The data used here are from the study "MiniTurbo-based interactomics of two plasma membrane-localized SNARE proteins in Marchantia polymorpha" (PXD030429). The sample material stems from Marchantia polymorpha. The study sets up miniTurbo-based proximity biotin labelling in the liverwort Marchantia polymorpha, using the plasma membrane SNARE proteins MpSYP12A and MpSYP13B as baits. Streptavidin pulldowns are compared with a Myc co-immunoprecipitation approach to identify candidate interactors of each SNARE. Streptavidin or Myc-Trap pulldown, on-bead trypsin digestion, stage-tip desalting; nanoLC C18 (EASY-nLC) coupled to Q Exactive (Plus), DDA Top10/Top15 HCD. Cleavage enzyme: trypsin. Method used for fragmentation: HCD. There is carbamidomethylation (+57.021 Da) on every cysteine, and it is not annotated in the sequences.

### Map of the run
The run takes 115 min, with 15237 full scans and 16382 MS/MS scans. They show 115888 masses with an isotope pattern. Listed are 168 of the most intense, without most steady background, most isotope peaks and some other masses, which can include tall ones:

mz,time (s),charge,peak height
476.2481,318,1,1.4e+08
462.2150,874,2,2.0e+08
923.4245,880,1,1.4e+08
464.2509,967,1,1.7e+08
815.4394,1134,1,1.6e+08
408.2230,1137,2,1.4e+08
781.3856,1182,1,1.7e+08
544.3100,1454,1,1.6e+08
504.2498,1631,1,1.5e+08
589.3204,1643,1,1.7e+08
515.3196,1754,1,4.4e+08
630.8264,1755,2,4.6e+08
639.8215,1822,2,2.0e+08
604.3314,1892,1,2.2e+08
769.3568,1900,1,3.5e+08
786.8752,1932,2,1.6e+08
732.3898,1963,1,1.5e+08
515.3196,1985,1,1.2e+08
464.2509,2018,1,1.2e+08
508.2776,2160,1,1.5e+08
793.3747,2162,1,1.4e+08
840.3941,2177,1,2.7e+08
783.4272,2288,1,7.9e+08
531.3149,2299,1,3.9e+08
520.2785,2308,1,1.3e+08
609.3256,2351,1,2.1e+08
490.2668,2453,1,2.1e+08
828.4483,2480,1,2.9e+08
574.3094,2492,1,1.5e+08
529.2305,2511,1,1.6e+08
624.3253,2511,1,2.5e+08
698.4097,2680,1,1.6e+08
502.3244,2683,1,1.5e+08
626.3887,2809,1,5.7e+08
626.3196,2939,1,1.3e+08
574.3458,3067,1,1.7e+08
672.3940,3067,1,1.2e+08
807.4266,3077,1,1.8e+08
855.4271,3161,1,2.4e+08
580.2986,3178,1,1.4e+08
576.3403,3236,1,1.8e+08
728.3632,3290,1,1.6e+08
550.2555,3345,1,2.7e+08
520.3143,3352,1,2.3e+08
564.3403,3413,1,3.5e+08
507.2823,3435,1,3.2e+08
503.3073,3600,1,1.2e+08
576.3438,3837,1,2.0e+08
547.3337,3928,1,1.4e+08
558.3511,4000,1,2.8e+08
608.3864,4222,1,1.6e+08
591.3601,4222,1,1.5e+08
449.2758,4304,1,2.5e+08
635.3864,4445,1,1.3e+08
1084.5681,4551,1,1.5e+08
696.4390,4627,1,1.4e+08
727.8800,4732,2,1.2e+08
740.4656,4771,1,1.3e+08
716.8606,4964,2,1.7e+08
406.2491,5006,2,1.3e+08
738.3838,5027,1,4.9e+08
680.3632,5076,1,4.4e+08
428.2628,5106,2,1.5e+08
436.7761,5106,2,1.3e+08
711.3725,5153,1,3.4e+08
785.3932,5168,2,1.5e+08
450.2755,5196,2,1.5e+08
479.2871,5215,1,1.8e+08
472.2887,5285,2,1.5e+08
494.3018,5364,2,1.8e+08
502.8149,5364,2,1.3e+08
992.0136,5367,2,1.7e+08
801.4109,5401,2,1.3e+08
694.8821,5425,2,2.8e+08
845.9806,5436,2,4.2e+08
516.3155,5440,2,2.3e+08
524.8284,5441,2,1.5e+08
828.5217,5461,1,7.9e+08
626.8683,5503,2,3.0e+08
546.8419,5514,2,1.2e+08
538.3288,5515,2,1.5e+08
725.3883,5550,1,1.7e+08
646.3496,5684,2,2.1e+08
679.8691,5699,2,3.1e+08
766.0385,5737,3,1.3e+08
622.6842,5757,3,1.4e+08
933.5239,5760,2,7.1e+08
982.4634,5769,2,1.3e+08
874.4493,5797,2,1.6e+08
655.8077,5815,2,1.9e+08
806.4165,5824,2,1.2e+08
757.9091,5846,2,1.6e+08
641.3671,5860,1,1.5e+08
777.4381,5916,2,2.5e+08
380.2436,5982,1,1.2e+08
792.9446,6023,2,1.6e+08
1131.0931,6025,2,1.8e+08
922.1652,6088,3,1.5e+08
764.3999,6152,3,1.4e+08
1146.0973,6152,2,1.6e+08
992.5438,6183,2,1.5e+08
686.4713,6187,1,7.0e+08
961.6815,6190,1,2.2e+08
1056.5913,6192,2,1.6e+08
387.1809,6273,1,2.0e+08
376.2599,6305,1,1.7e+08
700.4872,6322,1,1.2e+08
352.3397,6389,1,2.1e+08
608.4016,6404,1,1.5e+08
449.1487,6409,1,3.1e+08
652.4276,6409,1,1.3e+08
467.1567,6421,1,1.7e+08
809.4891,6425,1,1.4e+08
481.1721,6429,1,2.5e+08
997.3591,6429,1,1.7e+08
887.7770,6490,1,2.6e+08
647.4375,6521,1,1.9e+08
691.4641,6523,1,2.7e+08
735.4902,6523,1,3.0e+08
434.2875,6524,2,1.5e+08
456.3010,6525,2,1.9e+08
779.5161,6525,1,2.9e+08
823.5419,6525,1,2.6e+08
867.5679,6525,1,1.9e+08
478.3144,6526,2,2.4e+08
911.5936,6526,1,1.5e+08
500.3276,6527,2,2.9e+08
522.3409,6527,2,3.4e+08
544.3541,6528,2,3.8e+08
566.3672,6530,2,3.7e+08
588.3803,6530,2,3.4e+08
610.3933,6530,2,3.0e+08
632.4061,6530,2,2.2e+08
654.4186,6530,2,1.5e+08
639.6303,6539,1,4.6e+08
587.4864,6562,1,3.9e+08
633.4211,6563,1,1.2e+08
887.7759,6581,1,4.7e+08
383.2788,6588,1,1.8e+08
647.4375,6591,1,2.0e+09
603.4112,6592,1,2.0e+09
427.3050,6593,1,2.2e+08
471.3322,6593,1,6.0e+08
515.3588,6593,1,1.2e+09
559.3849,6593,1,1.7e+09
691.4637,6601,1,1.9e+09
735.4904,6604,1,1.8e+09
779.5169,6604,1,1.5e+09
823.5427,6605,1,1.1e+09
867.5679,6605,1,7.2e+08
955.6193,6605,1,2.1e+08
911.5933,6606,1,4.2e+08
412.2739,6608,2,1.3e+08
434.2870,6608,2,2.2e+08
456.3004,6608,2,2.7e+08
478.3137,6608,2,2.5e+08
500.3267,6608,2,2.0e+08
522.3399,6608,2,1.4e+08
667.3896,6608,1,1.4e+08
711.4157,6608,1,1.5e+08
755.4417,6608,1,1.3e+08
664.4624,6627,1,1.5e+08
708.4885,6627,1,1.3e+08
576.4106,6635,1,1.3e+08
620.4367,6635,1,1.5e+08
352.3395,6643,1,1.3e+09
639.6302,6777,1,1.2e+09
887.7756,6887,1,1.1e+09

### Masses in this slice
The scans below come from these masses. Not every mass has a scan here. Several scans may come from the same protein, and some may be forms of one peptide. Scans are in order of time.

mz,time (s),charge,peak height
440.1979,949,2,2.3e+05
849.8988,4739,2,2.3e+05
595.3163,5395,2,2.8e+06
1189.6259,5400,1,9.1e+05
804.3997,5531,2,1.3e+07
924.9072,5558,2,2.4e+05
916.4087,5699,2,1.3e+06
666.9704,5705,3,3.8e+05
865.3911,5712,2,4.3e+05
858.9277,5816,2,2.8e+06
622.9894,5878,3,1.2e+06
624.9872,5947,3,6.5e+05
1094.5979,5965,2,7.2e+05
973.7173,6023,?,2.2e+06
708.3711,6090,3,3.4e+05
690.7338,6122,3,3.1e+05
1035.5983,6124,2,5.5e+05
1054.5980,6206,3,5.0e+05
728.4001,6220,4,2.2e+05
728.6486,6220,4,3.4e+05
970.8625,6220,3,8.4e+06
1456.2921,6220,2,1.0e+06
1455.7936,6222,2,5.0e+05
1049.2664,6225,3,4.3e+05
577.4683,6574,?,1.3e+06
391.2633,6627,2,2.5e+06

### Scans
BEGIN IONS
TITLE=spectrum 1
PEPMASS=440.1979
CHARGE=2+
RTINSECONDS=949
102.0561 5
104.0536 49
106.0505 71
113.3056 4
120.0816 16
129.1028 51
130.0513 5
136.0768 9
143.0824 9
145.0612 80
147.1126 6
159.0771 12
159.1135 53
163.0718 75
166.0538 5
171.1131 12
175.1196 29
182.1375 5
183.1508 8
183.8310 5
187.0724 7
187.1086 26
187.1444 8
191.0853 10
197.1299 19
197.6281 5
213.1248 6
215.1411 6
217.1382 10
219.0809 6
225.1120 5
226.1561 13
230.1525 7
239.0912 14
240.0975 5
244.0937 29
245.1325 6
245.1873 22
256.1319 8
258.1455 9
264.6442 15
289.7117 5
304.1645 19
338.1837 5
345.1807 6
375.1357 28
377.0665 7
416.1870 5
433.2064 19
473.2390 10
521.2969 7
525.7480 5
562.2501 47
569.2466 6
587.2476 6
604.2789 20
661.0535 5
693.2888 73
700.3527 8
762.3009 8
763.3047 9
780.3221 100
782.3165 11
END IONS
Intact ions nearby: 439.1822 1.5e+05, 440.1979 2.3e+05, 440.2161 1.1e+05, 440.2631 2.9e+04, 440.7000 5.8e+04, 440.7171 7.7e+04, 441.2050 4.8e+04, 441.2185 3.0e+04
Possible peptides:
- VSMEEER (prob. 0.99)
Matched peaks: 102.0561 = imm. E, 104.0536 = imm. M, 159.1135 = a_2, 175.1196 = y_1, 187.1086 = b_2, 304.1645 = y_2, 433.2064 = y_3, 562.2501 = y_4, 693.2888 = y_5, 780.3221 = y_6

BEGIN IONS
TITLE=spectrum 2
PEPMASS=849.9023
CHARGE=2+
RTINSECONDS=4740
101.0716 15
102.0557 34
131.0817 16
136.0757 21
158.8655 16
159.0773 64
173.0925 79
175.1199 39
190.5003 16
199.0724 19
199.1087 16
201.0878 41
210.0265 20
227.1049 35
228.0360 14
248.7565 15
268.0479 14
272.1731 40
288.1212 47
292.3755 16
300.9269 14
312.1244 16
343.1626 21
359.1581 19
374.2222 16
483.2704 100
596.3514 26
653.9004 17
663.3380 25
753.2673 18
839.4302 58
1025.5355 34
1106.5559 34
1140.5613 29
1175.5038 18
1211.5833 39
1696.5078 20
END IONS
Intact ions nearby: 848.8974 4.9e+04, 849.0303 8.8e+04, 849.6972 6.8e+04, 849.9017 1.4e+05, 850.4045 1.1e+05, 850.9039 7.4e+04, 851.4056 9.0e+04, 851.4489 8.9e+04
Possible peptides:
- SAEAEADSVDQLPNPR (prob. 0.99)
Matched peaks: 101.0716 = imm. Q, 102.0557 = imm. E, 131.0817 = a_2, 159.0773 = b_2, 173.0925 = internal AE-CO, 175.1199 = y_1, 201.0878 = internal AE, 272.1731 = y_2, 288.1212 = b_3, 343.1626 = internal VDQ, 359.1581 = b_4, 483.2704 = y_4, 596.3514 = y_5, 839.4302 = y_7, 1025.5355 = y_9, 1140.5613 = y_10

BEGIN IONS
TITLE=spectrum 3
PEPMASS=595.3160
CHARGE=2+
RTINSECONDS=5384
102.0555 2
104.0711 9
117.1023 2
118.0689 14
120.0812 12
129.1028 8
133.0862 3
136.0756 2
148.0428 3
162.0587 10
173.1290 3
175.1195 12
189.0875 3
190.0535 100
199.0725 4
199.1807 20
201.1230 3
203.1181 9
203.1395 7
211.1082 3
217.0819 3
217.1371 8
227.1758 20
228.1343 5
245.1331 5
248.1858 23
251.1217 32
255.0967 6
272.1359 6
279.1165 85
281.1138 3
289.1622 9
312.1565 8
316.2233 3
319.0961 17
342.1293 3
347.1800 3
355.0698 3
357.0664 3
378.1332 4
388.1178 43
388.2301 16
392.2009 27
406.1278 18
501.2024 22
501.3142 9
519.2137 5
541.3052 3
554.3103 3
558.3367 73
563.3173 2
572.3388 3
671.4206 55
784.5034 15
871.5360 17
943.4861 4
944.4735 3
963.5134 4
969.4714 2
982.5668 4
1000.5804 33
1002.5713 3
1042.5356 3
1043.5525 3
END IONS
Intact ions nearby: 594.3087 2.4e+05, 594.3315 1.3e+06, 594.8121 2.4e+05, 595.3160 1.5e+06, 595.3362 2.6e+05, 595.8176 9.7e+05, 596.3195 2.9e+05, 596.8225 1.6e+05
Possible peptides:
- [+42.0106]-M[+15.9949]ESLIGLVNR (prob. 0.99)
Matched peaks: 102.0555 = imm. E, 162.0587 = a_1, 173.1290 = internal SL-CO, 175.1195 = y_1, 189.0875 = internal ES-CO, 190.0535 = b_1, 199.0725 = internal ES-H2O, 199.1807 = internal LI-CO, 201.1230 = internal SL, 217.0819 = internal ES, 227.1758 = internal LI, 255.0967 = b_2-CH4SO, 272.1359 = y_2-NH3, 289.1622 = y_2, 319.0961 = b_2, 342.1293 = b_3-CH4SO, 378.1332 = a_3, 388.1178 = b_3-H2O, 388.2301 = y_3, 406.1278 = b_3, 501.2024 = b_4-H2O, 501.3142 = y_4, 519.2137 = b_4, 541.3052 = y_5-NH3, 558.3367 = y_5, 563.3173 = precursor-CH4SO++, 671.4206 = y_6, 784.5034 = y_7, 871.5360 = y_8, 982.5668 = y_9-H2O, 1000.5804 = y_9

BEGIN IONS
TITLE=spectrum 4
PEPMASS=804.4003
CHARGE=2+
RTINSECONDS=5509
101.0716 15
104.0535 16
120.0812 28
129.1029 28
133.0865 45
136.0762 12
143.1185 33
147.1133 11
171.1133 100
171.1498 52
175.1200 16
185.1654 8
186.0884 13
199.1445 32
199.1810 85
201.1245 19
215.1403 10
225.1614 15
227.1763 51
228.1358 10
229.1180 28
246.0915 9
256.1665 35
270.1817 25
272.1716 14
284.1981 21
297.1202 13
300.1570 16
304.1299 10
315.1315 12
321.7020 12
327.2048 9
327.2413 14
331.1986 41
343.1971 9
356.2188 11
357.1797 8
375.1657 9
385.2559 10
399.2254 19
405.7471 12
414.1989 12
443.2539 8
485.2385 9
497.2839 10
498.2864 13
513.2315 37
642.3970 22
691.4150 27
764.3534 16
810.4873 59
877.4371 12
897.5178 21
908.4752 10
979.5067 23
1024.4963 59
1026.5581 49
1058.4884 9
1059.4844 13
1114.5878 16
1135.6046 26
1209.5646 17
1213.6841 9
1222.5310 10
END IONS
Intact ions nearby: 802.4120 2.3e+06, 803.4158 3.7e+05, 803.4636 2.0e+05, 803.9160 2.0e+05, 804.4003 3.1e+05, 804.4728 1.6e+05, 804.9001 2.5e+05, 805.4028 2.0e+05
Possible peptides:
- VAVEGQPDSIVHDIE (prob. 0.80)
Matched peaks: 101.0716 = imm. Q, 143.1185 = a_2, 171.1133 = b_2, 270.1817 = b_3, 297.1202 = internal EGQ-H2O, 300.1570 = internal AVE, 315.1315 = internal EGQ, 357.1797 = internal AVEG, 399.2254 = b_4, 414.1989 = internal VEGQ, 513.2315 = y_4, 1024.4963 = y_9

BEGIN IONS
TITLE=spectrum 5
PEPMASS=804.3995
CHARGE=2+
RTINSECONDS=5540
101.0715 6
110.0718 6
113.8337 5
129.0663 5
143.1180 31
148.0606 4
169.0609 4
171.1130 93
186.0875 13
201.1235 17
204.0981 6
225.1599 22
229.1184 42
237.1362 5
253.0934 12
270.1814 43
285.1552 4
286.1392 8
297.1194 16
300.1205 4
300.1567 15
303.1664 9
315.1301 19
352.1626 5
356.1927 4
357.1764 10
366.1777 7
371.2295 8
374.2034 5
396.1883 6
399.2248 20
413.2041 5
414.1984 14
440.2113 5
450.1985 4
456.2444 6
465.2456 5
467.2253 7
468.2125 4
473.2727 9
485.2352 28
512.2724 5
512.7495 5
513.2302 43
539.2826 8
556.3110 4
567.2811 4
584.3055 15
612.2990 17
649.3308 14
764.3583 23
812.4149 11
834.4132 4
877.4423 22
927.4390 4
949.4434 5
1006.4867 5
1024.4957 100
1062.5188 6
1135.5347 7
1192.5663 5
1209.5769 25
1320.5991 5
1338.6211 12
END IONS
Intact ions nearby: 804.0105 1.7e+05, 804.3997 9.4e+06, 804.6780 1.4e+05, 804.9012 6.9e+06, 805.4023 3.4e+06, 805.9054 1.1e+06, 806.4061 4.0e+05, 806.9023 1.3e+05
Possible peptides:
- VAVEGQPDSIVHDIE (prob. 0.99)
Matched peaks: 101.0715 = imm. Q, 110.0718 = imm. H, 143.1180 = a_2, 148.0606 = y_1, 171.1130 = b_2, 186.0875 = internal GQ, 201.1235 = internal SI, 229.1184 = internal VE, 237.1362 = internal VH, 253.0934 = internal HD, 270.1814 = b_3, 286.1392 = internal VEG, 297.1194 = internal EGQ-H2O, 300.1205 = internal PDS, 300.1567 = internal AVE, 315.1301 = internal EGQ, 352.1626 = internal VHD, 357.1764 = internal AVEG, 366.1777 = internal HDI, 371.2295 = a_4, 399.2248 = b_4, 413.2041 = internal PDSI, 414.1984 = internal VEGQ, 456.2444 = b_5, 465.2456 = internal IVHD, 512.2724 = internal PDSIV, 512.7495 = y_9++, 513.2302 = y_4, 556.3110 = a_6, 567.2811 = b_6-NH3, 584.3055 = b_6, 612.2990 = y_5, 649.3308 = internal PDSIVH, 812.4149 = y_7, 927.4390 = y_8, 1006.4867 = y_9-H2O, 1024.4957 = y_9, 1135.5347 = y_10-NH3, 1209.5769 = y_11, 1320.5991 = y_12-H2O, 1338.6211 = y_12

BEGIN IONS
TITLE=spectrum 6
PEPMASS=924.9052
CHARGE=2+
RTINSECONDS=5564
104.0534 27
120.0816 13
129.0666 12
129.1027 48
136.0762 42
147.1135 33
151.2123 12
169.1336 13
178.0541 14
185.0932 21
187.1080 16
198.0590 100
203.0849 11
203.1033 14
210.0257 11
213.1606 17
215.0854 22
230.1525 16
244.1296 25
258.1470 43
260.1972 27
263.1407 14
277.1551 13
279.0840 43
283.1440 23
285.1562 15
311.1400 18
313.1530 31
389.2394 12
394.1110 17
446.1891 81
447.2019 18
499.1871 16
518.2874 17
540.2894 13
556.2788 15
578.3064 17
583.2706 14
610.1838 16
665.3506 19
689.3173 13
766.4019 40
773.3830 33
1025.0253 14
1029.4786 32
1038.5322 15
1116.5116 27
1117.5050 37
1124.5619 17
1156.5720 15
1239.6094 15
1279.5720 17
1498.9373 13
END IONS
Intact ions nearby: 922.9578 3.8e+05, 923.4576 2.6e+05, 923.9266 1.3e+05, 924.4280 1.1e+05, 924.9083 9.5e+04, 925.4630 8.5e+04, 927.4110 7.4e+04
Possible peptides:
- M[+15.9949]MDTDNSGTITFEELK via the M+1 peak (prob. 0.50)
- M[+15.9949]MDTDN[+0.9840]SGTITFEELK (prob. 0.30)
- MM[+15.9949]DTDNSGTITFEELK via the M+1 peak (prob. 0.15)
Matched peaks (first sequence): 104.0534 = imm. M, 120.0816 = imm. F, 129.1027 = y_1-H2O, 147.1135 = y_1, 215.0854 = b_2-CH4SO, 260.1972 = y_2, 279.0840 = b_2, 389.2394 = y_3, 394.1110 = b_3, 518.2874 = y_4, 610.1838 = b_5, 665.3506 = y_5, 766.4019 = y_6

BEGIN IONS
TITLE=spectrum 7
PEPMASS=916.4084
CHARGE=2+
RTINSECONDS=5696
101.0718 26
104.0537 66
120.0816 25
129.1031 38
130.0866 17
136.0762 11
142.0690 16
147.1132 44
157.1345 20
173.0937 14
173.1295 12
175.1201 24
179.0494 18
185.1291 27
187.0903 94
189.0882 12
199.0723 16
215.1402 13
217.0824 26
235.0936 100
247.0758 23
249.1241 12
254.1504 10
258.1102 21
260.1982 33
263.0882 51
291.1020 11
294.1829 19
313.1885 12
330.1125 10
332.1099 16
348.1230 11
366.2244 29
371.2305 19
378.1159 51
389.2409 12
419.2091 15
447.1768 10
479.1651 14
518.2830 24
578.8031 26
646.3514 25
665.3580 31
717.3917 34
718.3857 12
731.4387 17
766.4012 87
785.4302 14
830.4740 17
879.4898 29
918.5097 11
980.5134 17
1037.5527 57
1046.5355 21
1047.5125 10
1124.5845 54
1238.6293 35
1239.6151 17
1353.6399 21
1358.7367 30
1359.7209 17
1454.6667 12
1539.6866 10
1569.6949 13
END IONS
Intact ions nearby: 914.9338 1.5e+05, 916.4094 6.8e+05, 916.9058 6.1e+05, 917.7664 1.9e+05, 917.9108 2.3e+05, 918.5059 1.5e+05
Possible peptides:
- MMDTDNSGTITFEELK (prob. 0.99)
Matched peaks: 104.0537 = imm. M, 120.0816 = imm. F, 129.1031 = y_1-H2O, 130.0866 = y_1-NH3, 147.1132 = y_1, 189.0882 = internal DT-CO, 199.0723 = internal DT-H2O, 215.1402 = internal TI, 217.0824 = internal DT, 235.0936 = a_2, 247.0758 = internal MD, 249.1241 = internal TF, 260.1982 = y_2, 263.0882 = b_2, 330.1125 = internal MDT-H2O, 332.1099 = internal DTD, 348.1230 = internal MDT, 371.2305 = y_3-H2O, 378.1159 = b_3, 389.2409 = y_3, 479.1651 = b_4, 518.2830 = y_4, 665.3580 = y_5, 766.4012 = y_6, 879.4898 = y_7, 1037.5527 = y_9, 1124.5845 = y_10, 1238.6293 = y_11

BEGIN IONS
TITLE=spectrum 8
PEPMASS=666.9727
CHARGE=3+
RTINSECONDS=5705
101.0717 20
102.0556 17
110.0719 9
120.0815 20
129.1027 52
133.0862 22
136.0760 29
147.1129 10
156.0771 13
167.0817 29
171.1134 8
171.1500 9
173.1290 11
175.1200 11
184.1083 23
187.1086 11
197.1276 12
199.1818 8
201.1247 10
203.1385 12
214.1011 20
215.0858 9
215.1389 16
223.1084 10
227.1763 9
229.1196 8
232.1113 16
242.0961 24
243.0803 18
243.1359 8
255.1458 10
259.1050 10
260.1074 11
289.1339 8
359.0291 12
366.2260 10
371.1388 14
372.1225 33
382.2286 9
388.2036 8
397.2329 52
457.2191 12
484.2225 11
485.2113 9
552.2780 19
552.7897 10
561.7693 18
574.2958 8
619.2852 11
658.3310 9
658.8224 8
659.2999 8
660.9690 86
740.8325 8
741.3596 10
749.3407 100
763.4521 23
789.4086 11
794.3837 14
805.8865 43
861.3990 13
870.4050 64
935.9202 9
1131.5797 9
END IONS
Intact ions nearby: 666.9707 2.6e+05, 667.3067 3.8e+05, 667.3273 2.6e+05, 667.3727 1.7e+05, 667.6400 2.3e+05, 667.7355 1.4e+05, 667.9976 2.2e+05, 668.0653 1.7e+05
Possible peptides:
- QMEIYPDRGDGYSQSPR (prob. 0.99)
Matched peaks: 101.0717 = a_1, 102.0556 = imm. E, 136.0760 = imm. Y, 175.1200 = y_1, 215.1389 = internal EI-CO, 232.1113 = a_2, 242.0961 = b_2-H2O, 243.0803 = b_2-NH3, 243.1359 = internal EI, 255.1458 = y_2-NH3, 260.1074 = b_2, 371.1388 = b_3-H2O, 372.1225 = b_3-NH3, 484.2225 = b_4-H2O, 485.2113 = b_4-NH3, 561.7693 = y_10++, 574.2958 = y_5, 619.2852 = y_11++, 659.2999 = y_12-NH3++, 660.9690 = precursor-H2O+++, 740.8325 = y_13-NH3++, 749.3407 = y_13++, 794.3837 = y_7, 805.8865 = y_14++, 861.3990 = y_15-H2O++, 870.4050 = y_15++, 935.9202 = y_16++

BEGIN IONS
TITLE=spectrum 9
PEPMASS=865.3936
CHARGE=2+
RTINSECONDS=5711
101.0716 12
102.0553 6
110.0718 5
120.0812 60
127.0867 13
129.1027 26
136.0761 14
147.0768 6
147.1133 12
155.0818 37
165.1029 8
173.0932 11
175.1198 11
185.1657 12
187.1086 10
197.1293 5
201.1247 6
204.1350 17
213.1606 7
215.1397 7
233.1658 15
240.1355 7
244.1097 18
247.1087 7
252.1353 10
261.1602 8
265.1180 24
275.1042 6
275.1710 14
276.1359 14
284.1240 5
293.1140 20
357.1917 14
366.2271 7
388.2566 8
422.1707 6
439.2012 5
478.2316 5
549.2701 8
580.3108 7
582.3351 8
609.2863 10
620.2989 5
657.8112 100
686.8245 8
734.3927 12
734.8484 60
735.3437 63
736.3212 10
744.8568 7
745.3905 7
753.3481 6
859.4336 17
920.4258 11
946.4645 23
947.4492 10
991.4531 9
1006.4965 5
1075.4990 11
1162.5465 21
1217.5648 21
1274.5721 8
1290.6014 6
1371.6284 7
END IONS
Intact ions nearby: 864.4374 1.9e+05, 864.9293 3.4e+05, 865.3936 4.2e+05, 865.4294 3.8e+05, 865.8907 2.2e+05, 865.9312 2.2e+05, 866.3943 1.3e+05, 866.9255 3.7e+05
Possible peptides:
- EYFQSSQDYGHLAGK (prob. 0.99)
Matched peaks: 101.0716 = imm. Q, 102.0553 = a_1, 110.0718 = imm. H, 120.0812 = imm. F, 129.1027 = y_1-H2O, 136.0761 = imm. Y, 147.1133 = y_1, 187.1086 = y_2-NH3, 204.1350 = y_2, 265.1180 = a_2, 275.1042 = b_2-H2O, 275.1710 = y_3, 293.1140 = b_2, 388.2566 = y_4, 422.1707 = b_3-H2O, 582.3351 = y_6, 745.3905 = y_7, 1075.4990 = y_10, 1162.5465 = y_11, 1290.6014 = y_12

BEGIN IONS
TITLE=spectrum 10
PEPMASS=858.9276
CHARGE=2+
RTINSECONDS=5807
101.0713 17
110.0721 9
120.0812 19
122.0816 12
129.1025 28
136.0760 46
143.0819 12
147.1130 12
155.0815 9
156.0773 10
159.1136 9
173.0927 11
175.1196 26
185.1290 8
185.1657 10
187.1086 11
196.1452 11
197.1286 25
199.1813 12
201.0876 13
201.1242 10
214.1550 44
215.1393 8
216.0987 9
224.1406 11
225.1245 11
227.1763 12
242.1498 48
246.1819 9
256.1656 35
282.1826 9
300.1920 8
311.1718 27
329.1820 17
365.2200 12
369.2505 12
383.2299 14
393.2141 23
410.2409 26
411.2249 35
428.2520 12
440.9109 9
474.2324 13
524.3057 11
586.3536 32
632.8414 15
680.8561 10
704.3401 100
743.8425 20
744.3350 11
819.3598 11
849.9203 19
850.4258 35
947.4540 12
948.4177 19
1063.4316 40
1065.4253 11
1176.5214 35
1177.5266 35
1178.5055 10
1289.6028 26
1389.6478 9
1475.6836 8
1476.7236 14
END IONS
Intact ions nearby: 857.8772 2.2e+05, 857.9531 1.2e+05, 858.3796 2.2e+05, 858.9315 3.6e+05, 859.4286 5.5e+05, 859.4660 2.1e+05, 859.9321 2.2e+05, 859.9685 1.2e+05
Possible peptides:
- QLSVLLDEDPATMER (prob. 0.99)
Matched peaks: 101.0713 = a_1, 155.0815 = internal AT-H2O, 159.1136 = internal SV-CO, 173.0927 = internal AT, 175.1196 = y_1, 187.1086 = internal SV, 199.1813 = internal LL-CO, 201.1242 = internal LS, 214.1550 = a_2, 224.1406 = b_2-H2O, 225.1245 = b_2-NH3, 227.1763 = internal LL, 242.1498 = b_2, 282.1826 = internal LSV-H2O, 300.1920 = internal LSV, 311.1718 = b_3-H2O, 329.1820 = b_3, 410.2409 = b_4-H2O, 411.2249 = b_4-NH3, 428.2520 = b_4, 524.3057 = b_5-NH3, 704.3401 = y_6, 819.3598 = y_7, 849.9203 = precursor-H2O++, 850.4258 = precursor-NH3++, 948.4177 = y_8, 1063.4316 = y_9, 1176.5214 = y_10, 1177.5266 = y_10 13C, 1289.6028 = y_11, 1475.6836 = y_13

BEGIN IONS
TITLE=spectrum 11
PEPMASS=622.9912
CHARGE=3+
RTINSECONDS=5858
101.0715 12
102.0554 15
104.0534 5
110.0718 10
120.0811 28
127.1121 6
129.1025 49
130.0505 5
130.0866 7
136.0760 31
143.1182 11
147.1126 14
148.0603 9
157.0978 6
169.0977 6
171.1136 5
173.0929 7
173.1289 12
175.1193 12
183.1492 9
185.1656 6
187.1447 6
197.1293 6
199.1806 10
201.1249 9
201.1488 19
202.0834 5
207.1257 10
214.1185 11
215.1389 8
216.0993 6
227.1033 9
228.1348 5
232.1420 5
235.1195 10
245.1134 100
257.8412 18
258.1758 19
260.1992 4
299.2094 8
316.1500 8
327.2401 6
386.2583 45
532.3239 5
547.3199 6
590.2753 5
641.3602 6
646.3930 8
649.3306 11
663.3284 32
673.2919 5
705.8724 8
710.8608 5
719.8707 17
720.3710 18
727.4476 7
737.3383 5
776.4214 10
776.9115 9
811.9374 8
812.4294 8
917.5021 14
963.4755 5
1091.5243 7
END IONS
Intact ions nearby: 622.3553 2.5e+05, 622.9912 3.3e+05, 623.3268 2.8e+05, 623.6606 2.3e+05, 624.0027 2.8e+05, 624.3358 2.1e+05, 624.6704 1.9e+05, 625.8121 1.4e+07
Possible peptides:
- KVVTEADGYQPHLIAPE (prob. 0.99)
Matched peaks: 101.0715 = imm. Q, 102.0554 = imm. E, 110.0718 = imm. H, 130.0505 = y_1-H2O, 136.0760 = imm. Y, 148.0603 = y_1, 227.1033 = y_2-H2O, 245.1134 = y_2, 316.1500 = y_3, 327.2401 = b_3, 532.3239 = internal PHLIA, 663.3284 = b_12++, 710.8608 = b_13-H2O++, 719.8707 = b_13++, 720.3710 = b_13++ 13C, 776.4214 = y_7, 811.9374 = b_15++, 963.4755 = b_9, 1091.5243 = b_10

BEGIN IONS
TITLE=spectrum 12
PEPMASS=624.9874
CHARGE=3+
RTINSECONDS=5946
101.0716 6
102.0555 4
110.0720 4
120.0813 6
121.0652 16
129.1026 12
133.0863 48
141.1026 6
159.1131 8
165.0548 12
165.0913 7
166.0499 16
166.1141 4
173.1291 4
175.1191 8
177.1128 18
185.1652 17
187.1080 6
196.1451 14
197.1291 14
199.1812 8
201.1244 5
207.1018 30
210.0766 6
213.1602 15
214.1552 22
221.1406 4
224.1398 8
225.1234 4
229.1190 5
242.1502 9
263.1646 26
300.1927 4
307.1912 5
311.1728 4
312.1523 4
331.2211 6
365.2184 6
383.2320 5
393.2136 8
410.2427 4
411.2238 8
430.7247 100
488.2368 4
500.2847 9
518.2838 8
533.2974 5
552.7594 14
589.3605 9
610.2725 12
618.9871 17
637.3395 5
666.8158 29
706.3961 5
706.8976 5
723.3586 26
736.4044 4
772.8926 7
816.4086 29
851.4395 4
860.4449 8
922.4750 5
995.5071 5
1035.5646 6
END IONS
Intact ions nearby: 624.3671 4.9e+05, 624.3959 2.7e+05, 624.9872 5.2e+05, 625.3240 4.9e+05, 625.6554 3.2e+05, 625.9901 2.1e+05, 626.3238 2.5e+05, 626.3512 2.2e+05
Compared with scan 10, this peptide measures about 156.10 Da heavier. Shared peaks include that scan's b_2 and y_1. Shifted by that mass: scan 10's y_6 to 860.4449 (y_7 here).
Possible peptides:
- QLSVLLDEDPATMERR (prob. 0.99)
Matched peaks: 101.0716 = a_1, 102.0555 = imm. E, 159.1131 = internal SV-CO, 166.1141 = y_2++, 173.1291 = internal LS-CO, 175.1191 = y_1, 185.1652 = internal VL-CO, 187.1080 = internal SV, 201.1244 = internal LS, 213.1602 = internal VL, 214.1552 = a_2, 224.1398 = b_2-H2O, 225.1234 = b_2-NH3, 229.1190 = internal LD, 242.1502 = b_2, 300.1927 = internal LSV, 311.1728 = b_3-H2O, 312.1523 = b_3-NH3, 331.2211 = y_2, 410.2427 = b_4-H2O, 411.2238 = b_4-NH3, 430.7247 = y_7++, 488.2368 = y_8++, 552.7594 = y_9++, 610.2725 = y_10++, 618.9871 = precursor-H2O+++, 666.8158 = y_11++, 723.3586 = y_12++, 772.8926 = y_13++, 816.4086 = y_14++, 860.4449 = y_7, 995.5071 = b_9-H2O

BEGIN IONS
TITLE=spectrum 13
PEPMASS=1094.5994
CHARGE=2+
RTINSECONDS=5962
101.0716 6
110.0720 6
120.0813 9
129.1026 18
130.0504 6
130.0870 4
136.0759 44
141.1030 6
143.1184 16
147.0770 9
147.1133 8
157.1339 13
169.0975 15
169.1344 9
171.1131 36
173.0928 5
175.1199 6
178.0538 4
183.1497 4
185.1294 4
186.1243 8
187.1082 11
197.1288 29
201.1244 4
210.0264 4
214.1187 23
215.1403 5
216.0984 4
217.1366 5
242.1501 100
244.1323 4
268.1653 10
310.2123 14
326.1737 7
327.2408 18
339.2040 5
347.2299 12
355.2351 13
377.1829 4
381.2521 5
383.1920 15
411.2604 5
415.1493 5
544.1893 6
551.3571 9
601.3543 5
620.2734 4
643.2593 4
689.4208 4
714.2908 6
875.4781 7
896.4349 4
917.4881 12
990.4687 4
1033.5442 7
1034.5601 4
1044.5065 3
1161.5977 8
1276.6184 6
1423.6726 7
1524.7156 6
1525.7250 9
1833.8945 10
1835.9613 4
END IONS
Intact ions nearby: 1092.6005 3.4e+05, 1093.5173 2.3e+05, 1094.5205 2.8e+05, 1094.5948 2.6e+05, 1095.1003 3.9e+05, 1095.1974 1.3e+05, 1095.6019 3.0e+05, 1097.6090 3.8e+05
Possible peptides:
- AVAIPVITFDGASAGEQTISLK (prob. 0.99)
Matched peaks: 101.0716 = imm. Q, 120.0813 = imm. F, 129.1026 = y_1-H2O, 130.0870 = y_1-NH3, 143.1184 = a_2, 147.1133 = y_1, 171.1131 = b_2, 216.0984 = internal GAS, 242.1501 = b_3, 310.2123 = internal IPV, 327.2408 = a_4, 347.2299 = y_3, 355.2351 = b_4, 381.2521 = internal VAIP, 411.2604 = internal PVIT, 551.3571 = b_6, 689.4208 = y_6, 875.4781 = y_8, 917.4881 = y_18++, 1033.5442 = y_10

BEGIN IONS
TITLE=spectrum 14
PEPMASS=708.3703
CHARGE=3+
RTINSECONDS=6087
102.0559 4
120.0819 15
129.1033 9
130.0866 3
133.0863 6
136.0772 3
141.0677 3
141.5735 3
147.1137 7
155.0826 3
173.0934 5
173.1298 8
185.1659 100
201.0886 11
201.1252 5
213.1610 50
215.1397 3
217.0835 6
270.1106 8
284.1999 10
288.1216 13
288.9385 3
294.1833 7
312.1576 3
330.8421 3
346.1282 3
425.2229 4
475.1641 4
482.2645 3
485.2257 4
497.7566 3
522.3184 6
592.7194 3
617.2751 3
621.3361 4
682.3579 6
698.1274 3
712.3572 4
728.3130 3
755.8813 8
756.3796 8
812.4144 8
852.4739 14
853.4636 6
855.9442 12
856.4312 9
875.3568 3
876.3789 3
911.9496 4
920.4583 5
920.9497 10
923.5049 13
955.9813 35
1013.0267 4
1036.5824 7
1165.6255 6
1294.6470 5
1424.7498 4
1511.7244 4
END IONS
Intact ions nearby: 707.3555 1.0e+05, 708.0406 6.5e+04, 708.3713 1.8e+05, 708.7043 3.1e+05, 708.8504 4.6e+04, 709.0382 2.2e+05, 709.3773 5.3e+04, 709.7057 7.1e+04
Possible peptides:
- VIAESLSEEEIAGLKEMFK (prob. 0.99)
Matched peaks: 102.0559 = imm. E, 120.0819 = imm. F, 129.1033 = y_1-H2O, 130.0866 = y_1-NH3, 147.1137 = y_1, 173.0934 = internal AE-CO, 173.1298 = internal SL-CO, 185.1659 = a_2, 201.0886 = internal AE, 201.1252 = internal SL, 213.1610 = b_2, 217.0835 = internal ES, 270.1106 = internal AES-H2O, 284.1999 = b_3, 288.1216 = internal AES, 294.1833 = y_2, 346.1282 = internal SEE, 425.2229 = y_3, 482.2645 = b_5-H2O, 682.3579 = y_5, 712.3572 = y_12++, 755.8813 = y_13++, 756.3796 = y_13++ 13C, 812.4144 = y_14++, 852.4739 = y_7, 855.9442 = y_15++, 911.9496 = y_16-NH3++, 920.4583 = y_16++, 923.5049 = y_8, 955.9813 = y_17++, 1036.5824 = y_9, 1165.6255 = y_10, 1294.6470 = y_11

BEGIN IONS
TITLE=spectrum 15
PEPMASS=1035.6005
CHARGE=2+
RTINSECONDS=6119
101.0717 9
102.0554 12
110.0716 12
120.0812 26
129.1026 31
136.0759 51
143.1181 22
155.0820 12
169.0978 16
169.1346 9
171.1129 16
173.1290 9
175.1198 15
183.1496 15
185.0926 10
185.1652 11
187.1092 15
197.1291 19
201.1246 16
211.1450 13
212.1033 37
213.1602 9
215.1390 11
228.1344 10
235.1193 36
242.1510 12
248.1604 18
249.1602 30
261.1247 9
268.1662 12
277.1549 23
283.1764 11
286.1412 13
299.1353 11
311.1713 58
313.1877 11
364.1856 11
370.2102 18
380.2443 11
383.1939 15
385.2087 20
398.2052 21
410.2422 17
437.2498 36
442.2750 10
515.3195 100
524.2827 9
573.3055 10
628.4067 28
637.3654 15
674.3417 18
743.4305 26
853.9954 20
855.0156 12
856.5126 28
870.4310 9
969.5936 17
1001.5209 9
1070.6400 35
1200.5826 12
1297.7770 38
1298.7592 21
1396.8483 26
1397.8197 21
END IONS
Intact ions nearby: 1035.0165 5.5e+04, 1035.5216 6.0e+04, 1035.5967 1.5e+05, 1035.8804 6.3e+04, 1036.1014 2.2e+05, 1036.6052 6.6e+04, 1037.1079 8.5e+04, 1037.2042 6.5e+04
Possible peptides:
- IYSPNVVNLTLIDLPGLTK (prob. 0.99)
Matched peaks: 129.1026 = y_1-H2O, 136.0759 = imm. Y, 248.1604 = y_2, 249.1602 = a_2, 268.1662 = internal LPG, 277.1549 = b_2, 299.1353 = internal SPN, 311.1713 = internal PNV, 313.1877 = internal NVV, 364.1856 = b_3, 383.1939 = internal DLPG, 398.2052 = internal SPNV, 410.2422 = internal PNVV, 515.3195 = y_5, 524.2827 = internal PNVVN, 628.4067 = y_6, 637.3654 = internal PNVVNL, 674.3417 = b_6, 743.4305 = y_7, 853.9954 = y_16++, 856.5126 = y_8, 870.4310 = b_8-NH3, 969.5936 = y_9, 1070.6400 = y_10, 1297.7770 = y_12, 1396.8483 = y_13

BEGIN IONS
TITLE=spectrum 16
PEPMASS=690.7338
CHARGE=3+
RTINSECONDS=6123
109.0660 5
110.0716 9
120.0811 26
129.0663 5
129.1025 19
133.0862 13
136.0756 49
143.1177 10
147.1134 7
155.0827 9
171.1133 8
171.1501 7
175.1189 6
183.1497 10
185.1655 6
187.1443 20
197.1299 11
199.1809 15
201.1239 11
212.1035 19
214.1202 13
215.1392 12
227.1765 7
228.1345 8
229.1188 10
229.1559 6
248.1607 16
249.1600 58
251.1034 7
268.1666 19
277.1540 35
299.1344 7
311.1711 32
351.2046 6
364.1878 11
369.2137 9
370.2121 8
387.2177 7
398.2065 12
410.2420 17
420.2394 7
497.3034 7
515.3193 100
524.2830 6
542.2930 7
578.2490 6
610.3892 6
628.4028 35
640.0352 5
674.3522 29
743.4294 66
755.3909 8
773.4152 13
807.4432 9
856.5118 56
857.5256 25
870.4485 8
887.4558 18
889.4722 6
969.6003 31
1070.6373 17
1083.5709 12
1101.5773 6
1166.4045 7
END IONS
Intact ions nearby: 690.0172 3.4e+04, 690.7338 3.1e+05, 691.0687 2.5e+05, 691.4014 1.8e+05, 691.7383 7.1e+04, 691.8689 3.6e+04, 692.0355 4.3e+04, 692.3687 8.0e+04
Same neutral mass as scan 15, in a different charge state and at about the same time. Recurring here: scan 15's b_6, y_2, y_5, y_6, y_7, y_8, y_9 and y_10.
Possible peptides:
- IYSPNVVNLTLIDLPGLTK (prob. 0.99)
Matched peaks: 129.1025 = y_1-H2O, 136.0756 = imm. Y, 143.1177 = internal GL-CO, 147.1134 = y_1, 155.0827 = internal PG, 171.1133 = internal GL, 187.1443 = internal LT-CO, 197.1299 = internal LT-H2O, 199.1809 = internal LI-CO, 201.1239 = y_4-NH3++, 212.1035 = internal PN, 214.1202 = internal NV, 215.1392 = internal LT, 227.1765 = internal LI, 228.1345 = internal NL, 229.1188 = internal ID, 248.1607 = y_2, 249.1600 = a_2, 251.1034 = internal YS, 268.1666 = internal LPG, 277.1540 = b_2, 299.1344 = internal SPN, 311.1711 = internal PNV, 364.1878 = b_3, 369.2137 = internal PGLT, 398.2065 = internal SPNV, 410.2420 = internal PNVV, 420.2394 = y_8-NH3++, 497.3034 = y_5-H2O, 515.3193 = y_5, 524.2830 = internal PNVVN, 610.3892 = y_6-H2O, 628.4028 = y_6, 674.3522 = b_6, 743.4294 = y_7, 773.4152 = b_7, 856.5118 = y_8, 870.4485 = b_8-NH3, 887.4558 = b_8, 969.6003 = y_9, 1070.6373 = y_10, 1083.5709 = b_10-H2O, 1101.5773 = b_10

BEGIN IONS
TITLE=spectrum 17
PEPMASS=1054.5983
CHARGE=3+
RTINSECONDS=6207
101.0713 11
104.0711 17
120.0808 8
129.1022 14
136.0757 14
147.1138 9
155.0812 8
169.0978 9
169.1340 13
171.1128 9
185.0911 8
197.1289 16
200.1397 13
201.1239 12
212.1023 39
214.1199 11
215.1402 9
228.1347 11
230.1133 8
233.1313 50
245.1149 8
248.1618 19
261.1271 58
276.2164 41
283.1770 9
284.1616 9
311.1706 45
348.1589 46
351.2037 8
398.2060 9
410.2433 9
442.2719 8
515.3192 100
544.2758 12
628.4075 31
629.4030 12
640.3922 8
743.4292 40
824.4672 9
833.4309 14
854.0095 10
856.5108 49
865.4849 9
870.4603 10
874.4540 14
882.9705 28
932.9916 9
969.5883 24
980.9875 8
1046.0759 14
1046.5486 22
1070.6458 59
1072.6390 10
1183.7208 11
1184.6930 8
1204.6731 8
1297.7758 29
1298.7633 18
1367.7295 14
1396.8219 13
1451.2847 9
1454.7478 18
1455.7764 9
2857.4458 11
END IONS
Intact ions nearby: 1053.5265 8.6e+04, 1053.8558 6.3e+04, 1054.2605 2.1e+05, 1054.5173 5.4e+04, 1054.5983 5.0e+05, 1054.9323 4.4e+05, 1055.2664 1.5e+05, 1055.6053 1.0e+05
Possible peptides:
- M[+15.9949]ISPVPIHLSIYSPNVVNLTLIDLPGLTK via the M+1 peak (prob. 0.99)
Matched peaks: 129.1022 = y_1-H2O, 136.0757 = imm. Y, 147.1138 = y_1, 155.0812 = internal PG, 171.1128 = internal GL, 185.0911 = internal SP, 197.1289 = b_2-CH4SO, 200.1397 = internal NL-CO, 201.1239 = y_4-NH3++, 212.1023 = internal PN, 214.1199 = internal NV, 215.1402 = internal LT, 228.1347 = internal NL, 233.1313 = a_2, 248.1618 = y_2, 261.1271 = b_2, 284.1616 = b_3-CH4SO, 311.1706 = internal PNV, 348.1589 = b_3, 398.2060 = internal SPNV, 515.3192 = y_5, 544.2758 = b_5, 628.4075 = y_6, 640.3922 = y_12-H2O++, 743.4292 = y_7, 833.4309 = b_15++, 854.0095 = y_16++, 856.5108 = y_8, 874.4540 = b_16-NH3++, 882.9705 = b_16++, 969.5883 = y_9, 1046.0759 = b_19++, 1070.6458 = y_10, 1183.7208 = y_11, 1204.6731 = b_11, 1297.7758 = y_12, 1367.7295 = b_12, 1396.8219 = y_13, 1454.7478 = b_13

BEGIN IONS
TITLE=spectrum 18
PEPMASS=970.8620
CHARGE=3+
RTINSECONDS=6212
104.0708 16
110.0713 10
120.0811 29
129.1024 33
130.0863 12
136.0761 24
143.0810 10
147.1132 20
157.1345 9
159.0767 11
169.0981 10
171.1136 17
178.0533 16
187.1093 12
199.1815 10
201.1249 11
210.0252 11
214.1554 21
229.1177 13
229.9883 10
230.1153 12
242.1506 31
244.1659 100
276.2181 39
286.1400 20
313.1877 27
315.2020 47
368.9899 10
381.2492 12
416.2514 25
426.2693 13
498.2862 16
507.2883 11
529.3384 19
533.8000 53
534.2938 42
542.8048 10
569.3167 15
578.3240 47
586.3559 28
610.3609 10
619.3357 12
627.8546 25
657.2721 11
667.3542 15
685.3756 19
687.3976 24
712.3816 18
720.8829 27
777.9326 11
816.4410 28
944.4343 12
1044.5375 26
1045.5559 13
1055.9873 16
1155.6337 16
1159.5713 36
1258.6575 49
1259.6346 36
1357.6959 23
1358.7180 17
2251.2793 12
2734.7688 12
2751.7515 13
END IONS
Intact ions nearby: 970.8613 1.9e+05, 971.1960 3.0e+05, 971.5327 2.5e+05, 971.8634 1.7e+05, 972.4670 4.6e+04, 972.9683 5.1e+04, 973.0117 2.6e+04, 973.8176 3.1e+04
Possible peptides:
- QLAISTALQSAAVDALVVDDLETGLTAPK (prob. 0.98)
Matched peaks: 129.1024 = y_1-H2O, 130.0863 = y_1-NH3, 143.0810 = internal AA, 147.1132 = y_1, 159.0767 = internal SA, 169.0981 = internal AP, 171.1136 = internal AV, 201.1249 = internal IS, 214.1554 = a_2, 229.1177 = internal DL, 230.1153 = internal SAA, 242.1506 = b_2, 244.1659 = y_2, 286.1400 = internal AVD, 313.1877 = b_3, 315.2020 = y_3, 416.2514 = y_4, 426.2693 = b_4, 529.3384 = y_5, 586.3559 = y_6, 685.3756 = b_7, 687.3976 = y_7, 816.4410 = y_8, 1044.5375 = y_10, 1155.6337 = b_12, 1159.5713 = y_11, 1258.6575 = y_12, 1357.6959 = y_13

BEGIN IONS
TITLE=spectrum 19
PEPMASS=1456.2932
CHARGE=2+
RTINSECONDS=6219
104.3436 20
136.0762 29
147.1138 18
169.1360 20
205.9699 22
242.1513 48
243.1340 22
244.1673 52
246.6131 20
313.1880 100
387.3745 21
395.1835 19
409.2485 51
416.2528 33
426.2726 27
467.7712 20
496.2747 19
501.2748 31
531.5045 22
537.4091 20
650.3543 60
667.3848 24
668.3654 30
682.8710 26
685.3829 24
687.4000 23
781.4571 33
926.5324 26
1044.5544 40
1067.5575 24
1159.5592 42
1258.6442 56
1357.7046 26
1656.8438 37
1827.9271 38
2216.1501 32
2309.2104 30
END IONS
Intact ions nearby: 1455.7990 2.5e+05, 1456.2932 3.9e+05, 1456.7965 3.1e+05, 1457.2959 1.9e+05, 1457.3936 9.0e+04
Possible peptides:
- QLAISTALQSAAVDALVVDDLETGLTAPK via the M+1 peak (prob. 0.90)
Matched peaks: 147.1138 = y_1, 242.1513 = b_2, 243.1340 = internal LE, 244.1673 = y_2, 313.1880 = b_3, 409.2485 = b_4-NH3, 416.2528 = y_4, 426.2726 = b_4, 496.2747 = b_5-NH3, 667.3848 = b_7-H2O, 668.3654 = b_7-NH3, 685.3829 = b_7, 687.4000 = y_7, 781.4571 = b_8-NH3, 926.5324 = b_9, 1044.5544 = y_10, 1067.5575 = b_11-NH3, 1258.6442 = y_12, 1357.7046 = y_13, 1656.8438 = y_16

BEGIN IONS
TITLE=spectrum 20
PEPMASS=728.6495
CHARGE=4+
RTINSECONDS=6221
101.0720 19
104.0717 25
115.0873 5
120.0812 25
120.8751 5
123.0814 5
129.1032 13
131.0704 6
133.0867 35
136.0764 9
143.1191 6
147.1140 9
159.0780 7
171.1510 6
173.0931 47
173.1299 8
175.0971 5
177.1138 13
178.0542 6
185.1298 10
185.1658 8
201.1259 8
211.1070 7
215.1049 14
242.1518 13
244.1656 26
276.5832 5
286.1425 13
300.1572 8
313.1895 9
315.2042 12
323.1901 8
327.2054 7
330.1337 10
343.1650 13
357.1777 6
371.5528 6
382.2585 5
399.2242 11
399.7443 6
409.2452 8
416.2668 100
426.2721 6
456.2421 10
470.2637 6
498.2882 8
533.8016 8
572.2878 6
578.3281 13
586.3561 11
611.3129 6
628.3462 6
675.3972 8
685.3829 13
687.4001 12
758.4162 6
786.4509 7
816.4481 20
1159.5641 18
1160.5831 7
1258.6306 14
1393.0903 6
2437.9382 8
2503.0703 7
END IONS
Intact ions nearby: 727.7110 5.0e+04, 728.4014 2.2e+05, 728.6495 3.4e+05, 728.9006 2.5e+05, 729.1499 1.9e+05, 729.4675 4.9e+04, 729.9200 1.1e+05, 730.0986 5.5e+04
Possible peptides:
- QLAISTALQSAAVDALVVDDLETGLTAPK via the M+1 peak (prob. 0.90)
Matched peaks: 101.0720 = a_1, 129.1032 = y_1-H2O, 147.1140 = y_1, 242.1518 = b_2, 244.1656 = y_2, 286.1425 = internal AVD, 300.1572 = internal DAL, 313.1895 = b_3, 315.2042 = y_3, 357.1777 = internal AAVD, 399.2242 = y_4-NH3, 409.2452 = b_4-NH3, 426.2721 = b_4, 586.3561 = y_6, 685.3829 = b_7, 687.4001 = y_7, 816.4481 = y_8, 1159.5641 = y_11, 1258.6306 = y_12

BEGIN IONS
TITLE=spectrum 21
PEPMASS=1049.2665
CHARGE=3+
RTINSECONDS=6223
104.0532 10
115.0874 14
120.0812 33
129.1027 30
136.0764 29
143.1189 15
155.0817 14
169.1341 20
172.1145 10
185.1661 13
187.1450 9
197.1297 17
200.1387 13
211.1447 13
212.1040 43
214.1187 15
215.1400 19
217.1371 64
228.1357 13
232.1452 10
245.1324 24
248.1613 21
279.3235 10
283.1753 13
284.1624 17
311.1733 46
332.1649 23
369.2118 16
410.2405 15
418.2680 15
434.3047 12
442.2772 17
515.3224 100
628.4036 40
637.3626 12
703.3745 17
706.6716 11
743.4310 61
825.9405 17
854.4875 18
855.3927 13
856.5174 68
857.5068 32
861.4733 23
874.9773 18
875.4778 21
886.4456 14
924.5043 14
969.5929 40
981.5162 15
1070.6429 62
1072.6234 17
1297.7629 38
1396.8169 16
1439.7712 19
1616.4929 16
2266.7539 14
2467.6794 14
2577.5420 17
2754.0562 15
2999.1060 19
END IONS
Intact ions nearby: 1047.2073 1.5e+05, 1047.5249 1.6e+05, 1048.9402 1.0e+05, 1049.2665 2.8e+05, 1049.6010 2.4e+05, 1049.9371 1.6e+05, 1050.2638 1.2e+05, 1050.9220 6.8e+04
Possible peptides:
- MISPVPIHLSIYSPNVVNLTLIDLPGLTK via the M+1 peak (prob. 0.99)
Matched peaks: 104.0532 = imm. M, 129.1027 = y_1-H2O, 136.0764 = imm. Y, 155.0817 = internal PG, 169.1341 = internal PV-CO, 187.1450 = internal LT-CO, 197.1297 = internal PV, 200.1387 = internal NL-CO, 211.1447 = internal PI, 212.1040 = internal PN, 214.1187 = internal NV, 215.1400 = internal LT, 217.1371 = a_2, 228.1357 = internal NL, 245.1324 = b_2, 248.1613 = y_2, 284.1624 = internal SPV, 311.1733 = internal PNV, 332.1649 = b_3, 369.2118 = internal PGLT, 410.2405 = internal PNVV, 418.2680 = y_4, 515.3224 = y_5, 628.4036 = y_6, 743.4310 = y_7, 856.5174 = y_8, 874.9773 = b_16++, 875.4778 = b_8, 924.5043 = b_17++, 969.5929 = y_9, 981.5162 = b_18++, 1070.6429 = y_10, 1297.7629 = y_12, 1396.8169 = y_13

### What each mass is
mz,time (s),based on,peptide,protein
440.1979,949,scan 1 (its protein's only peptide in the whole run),VSMEEER,26S proteasome non-ATPase regulatory subunit 4 homolog (A0AAF6BJK2) (rests on one peptide)
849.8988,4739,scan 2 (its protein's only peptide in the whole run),SAEAEADSVDQLPNPR,Rubredoxin-like domain-containing protein (A0A176WMS1) (rests on one peptide)
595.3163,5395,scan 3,[+42.0106]-M[+15.9949]ESLIGLVNR,Dynamin-type G domain-containing protein (A0A176VES3)
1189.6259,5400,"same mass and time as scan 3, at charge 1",[+42.0106]-M[+15.9949]ESLIGLVNR,Dynamin-type G domain-containing protein (A0A176VES3)
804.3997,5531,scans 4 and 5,VAVEGQPDSIVHDIE,Dynamin-type G domain-containing protein (A0A176VES3)
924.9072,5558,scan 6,M[+15.9949]MDTDNSGTITFEELK via the M+1 peak (modification uncertain),non-specific serine/threonine protein kinase (A0A176VIS6)
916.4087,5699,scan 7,MMDTDNSGTITFEELK,non-specific serine/threonine protein kinase (A0A176VIS6)
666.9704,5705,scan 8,QMEIYPDRGDGYSQSPR,Dynamin-type G domain-containing protein (A0A176VES3)
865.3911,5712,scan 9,EYFQSSQDYGHLAGK,Dynamin-type G domain-containing protein (A0A176VES3)
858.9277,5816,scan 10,QLSVLLDEDPATMER,Dynamin-type G domain-containing protein (A0A176VES3)
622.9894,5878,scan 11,KVVTEADGYQPHLIAPE,Dynamin-type G domain-containing protein (A0A176VES3)
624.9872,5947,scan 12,QLSVLLDEDPATMERR,Dynamin-type G domain-containing protein (A0A176VES3)
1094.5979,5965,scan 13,AVAIPVITFDGASAGEQTISLK,Large ribosomal subunit protein uL4c (A0A176VDM4)
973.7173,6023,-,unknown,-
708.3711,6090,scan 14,VIAESLSEEEIAGLKEMFK,non-specific serine/threonine protein kinase (A0A176VIS6)
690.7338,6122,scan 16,IYSPNVVNLTLIDLPGLTK,Dynamin-type G domain-containing protein (A0A176VES3)
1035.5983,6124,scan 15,IYSPNVVNLTLIDLPGLTK,Dynamin-type G domain-containing protein (A0A176VES3)
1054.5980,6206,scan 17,M[+15.9949]ISPVPIHLSIYSPNVVNLTLIDLPGLTK via the M+1 peak,Dynamin-type G domain-containing protein (A0A176VES3)
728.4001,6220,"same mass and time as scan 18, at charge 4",QLAISTALQSAAVDALVVDDLETGLTAPK,Large ribosomal subunit protein uL4c (A0A176VDM4)
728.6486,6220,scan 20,QLAISTALQSAAVDALVVDDLETGLTAPK via the M+1 peak,Large ribosomal subunit protein uL4c (A0A176VDM4)
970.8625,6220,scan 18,QLAISTALQSAAVDALVVDDLETGLTAPK,Large ribosomal subunit protein uL4c (A0A176VDM4)
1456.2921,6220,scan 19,QLAISTALQSAAVDALVVDDLETGLTAPK via the M+1 peak,Large ribosomal subunit protein uL4c (A0A176VDM4)
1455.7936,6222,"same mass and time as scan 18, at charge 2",QLAISTALQSAAVDALVVDDLETGLTAPK,Large ribosomal subunit protein uL4c (A0A176VDM4)
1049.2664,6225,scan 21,MISPVPIHLSIYSPNVVNLTLIDLPGLTK via the M+1 peak,Dynamin-type G domain-containing protein (A0A176VES3)
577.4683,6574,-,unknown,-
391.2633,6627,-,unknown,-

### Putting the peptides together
- Scans 3, 5, 8, 9, 10, 11, 12, 15, 16, 17 and 21: 9 peptides of Dynamin-type G domain-containing protein (AXG93_3426s1280, A0A176VES3). These scans cover residues 1-10, 119-162, 262-276, 387-403, 570-585 and 627-643 of its 1064 residues. Scan 4 may belong here too.
- Scans 6, 7 and 14: 2 peptides of non-specific serine/threonine protein kinase (AXG93_3960s1100, A0A176VIS6). These scans cover residues 458-492 of its 654 residues.
- Scans 13, 18, 19 and 20: 2 peptides of Large ribosomal subunit protein uL4c (AXG93_461s1150, A0A176VDM4). These scans cover residues 57-78 and 163-191 of its 315 residues.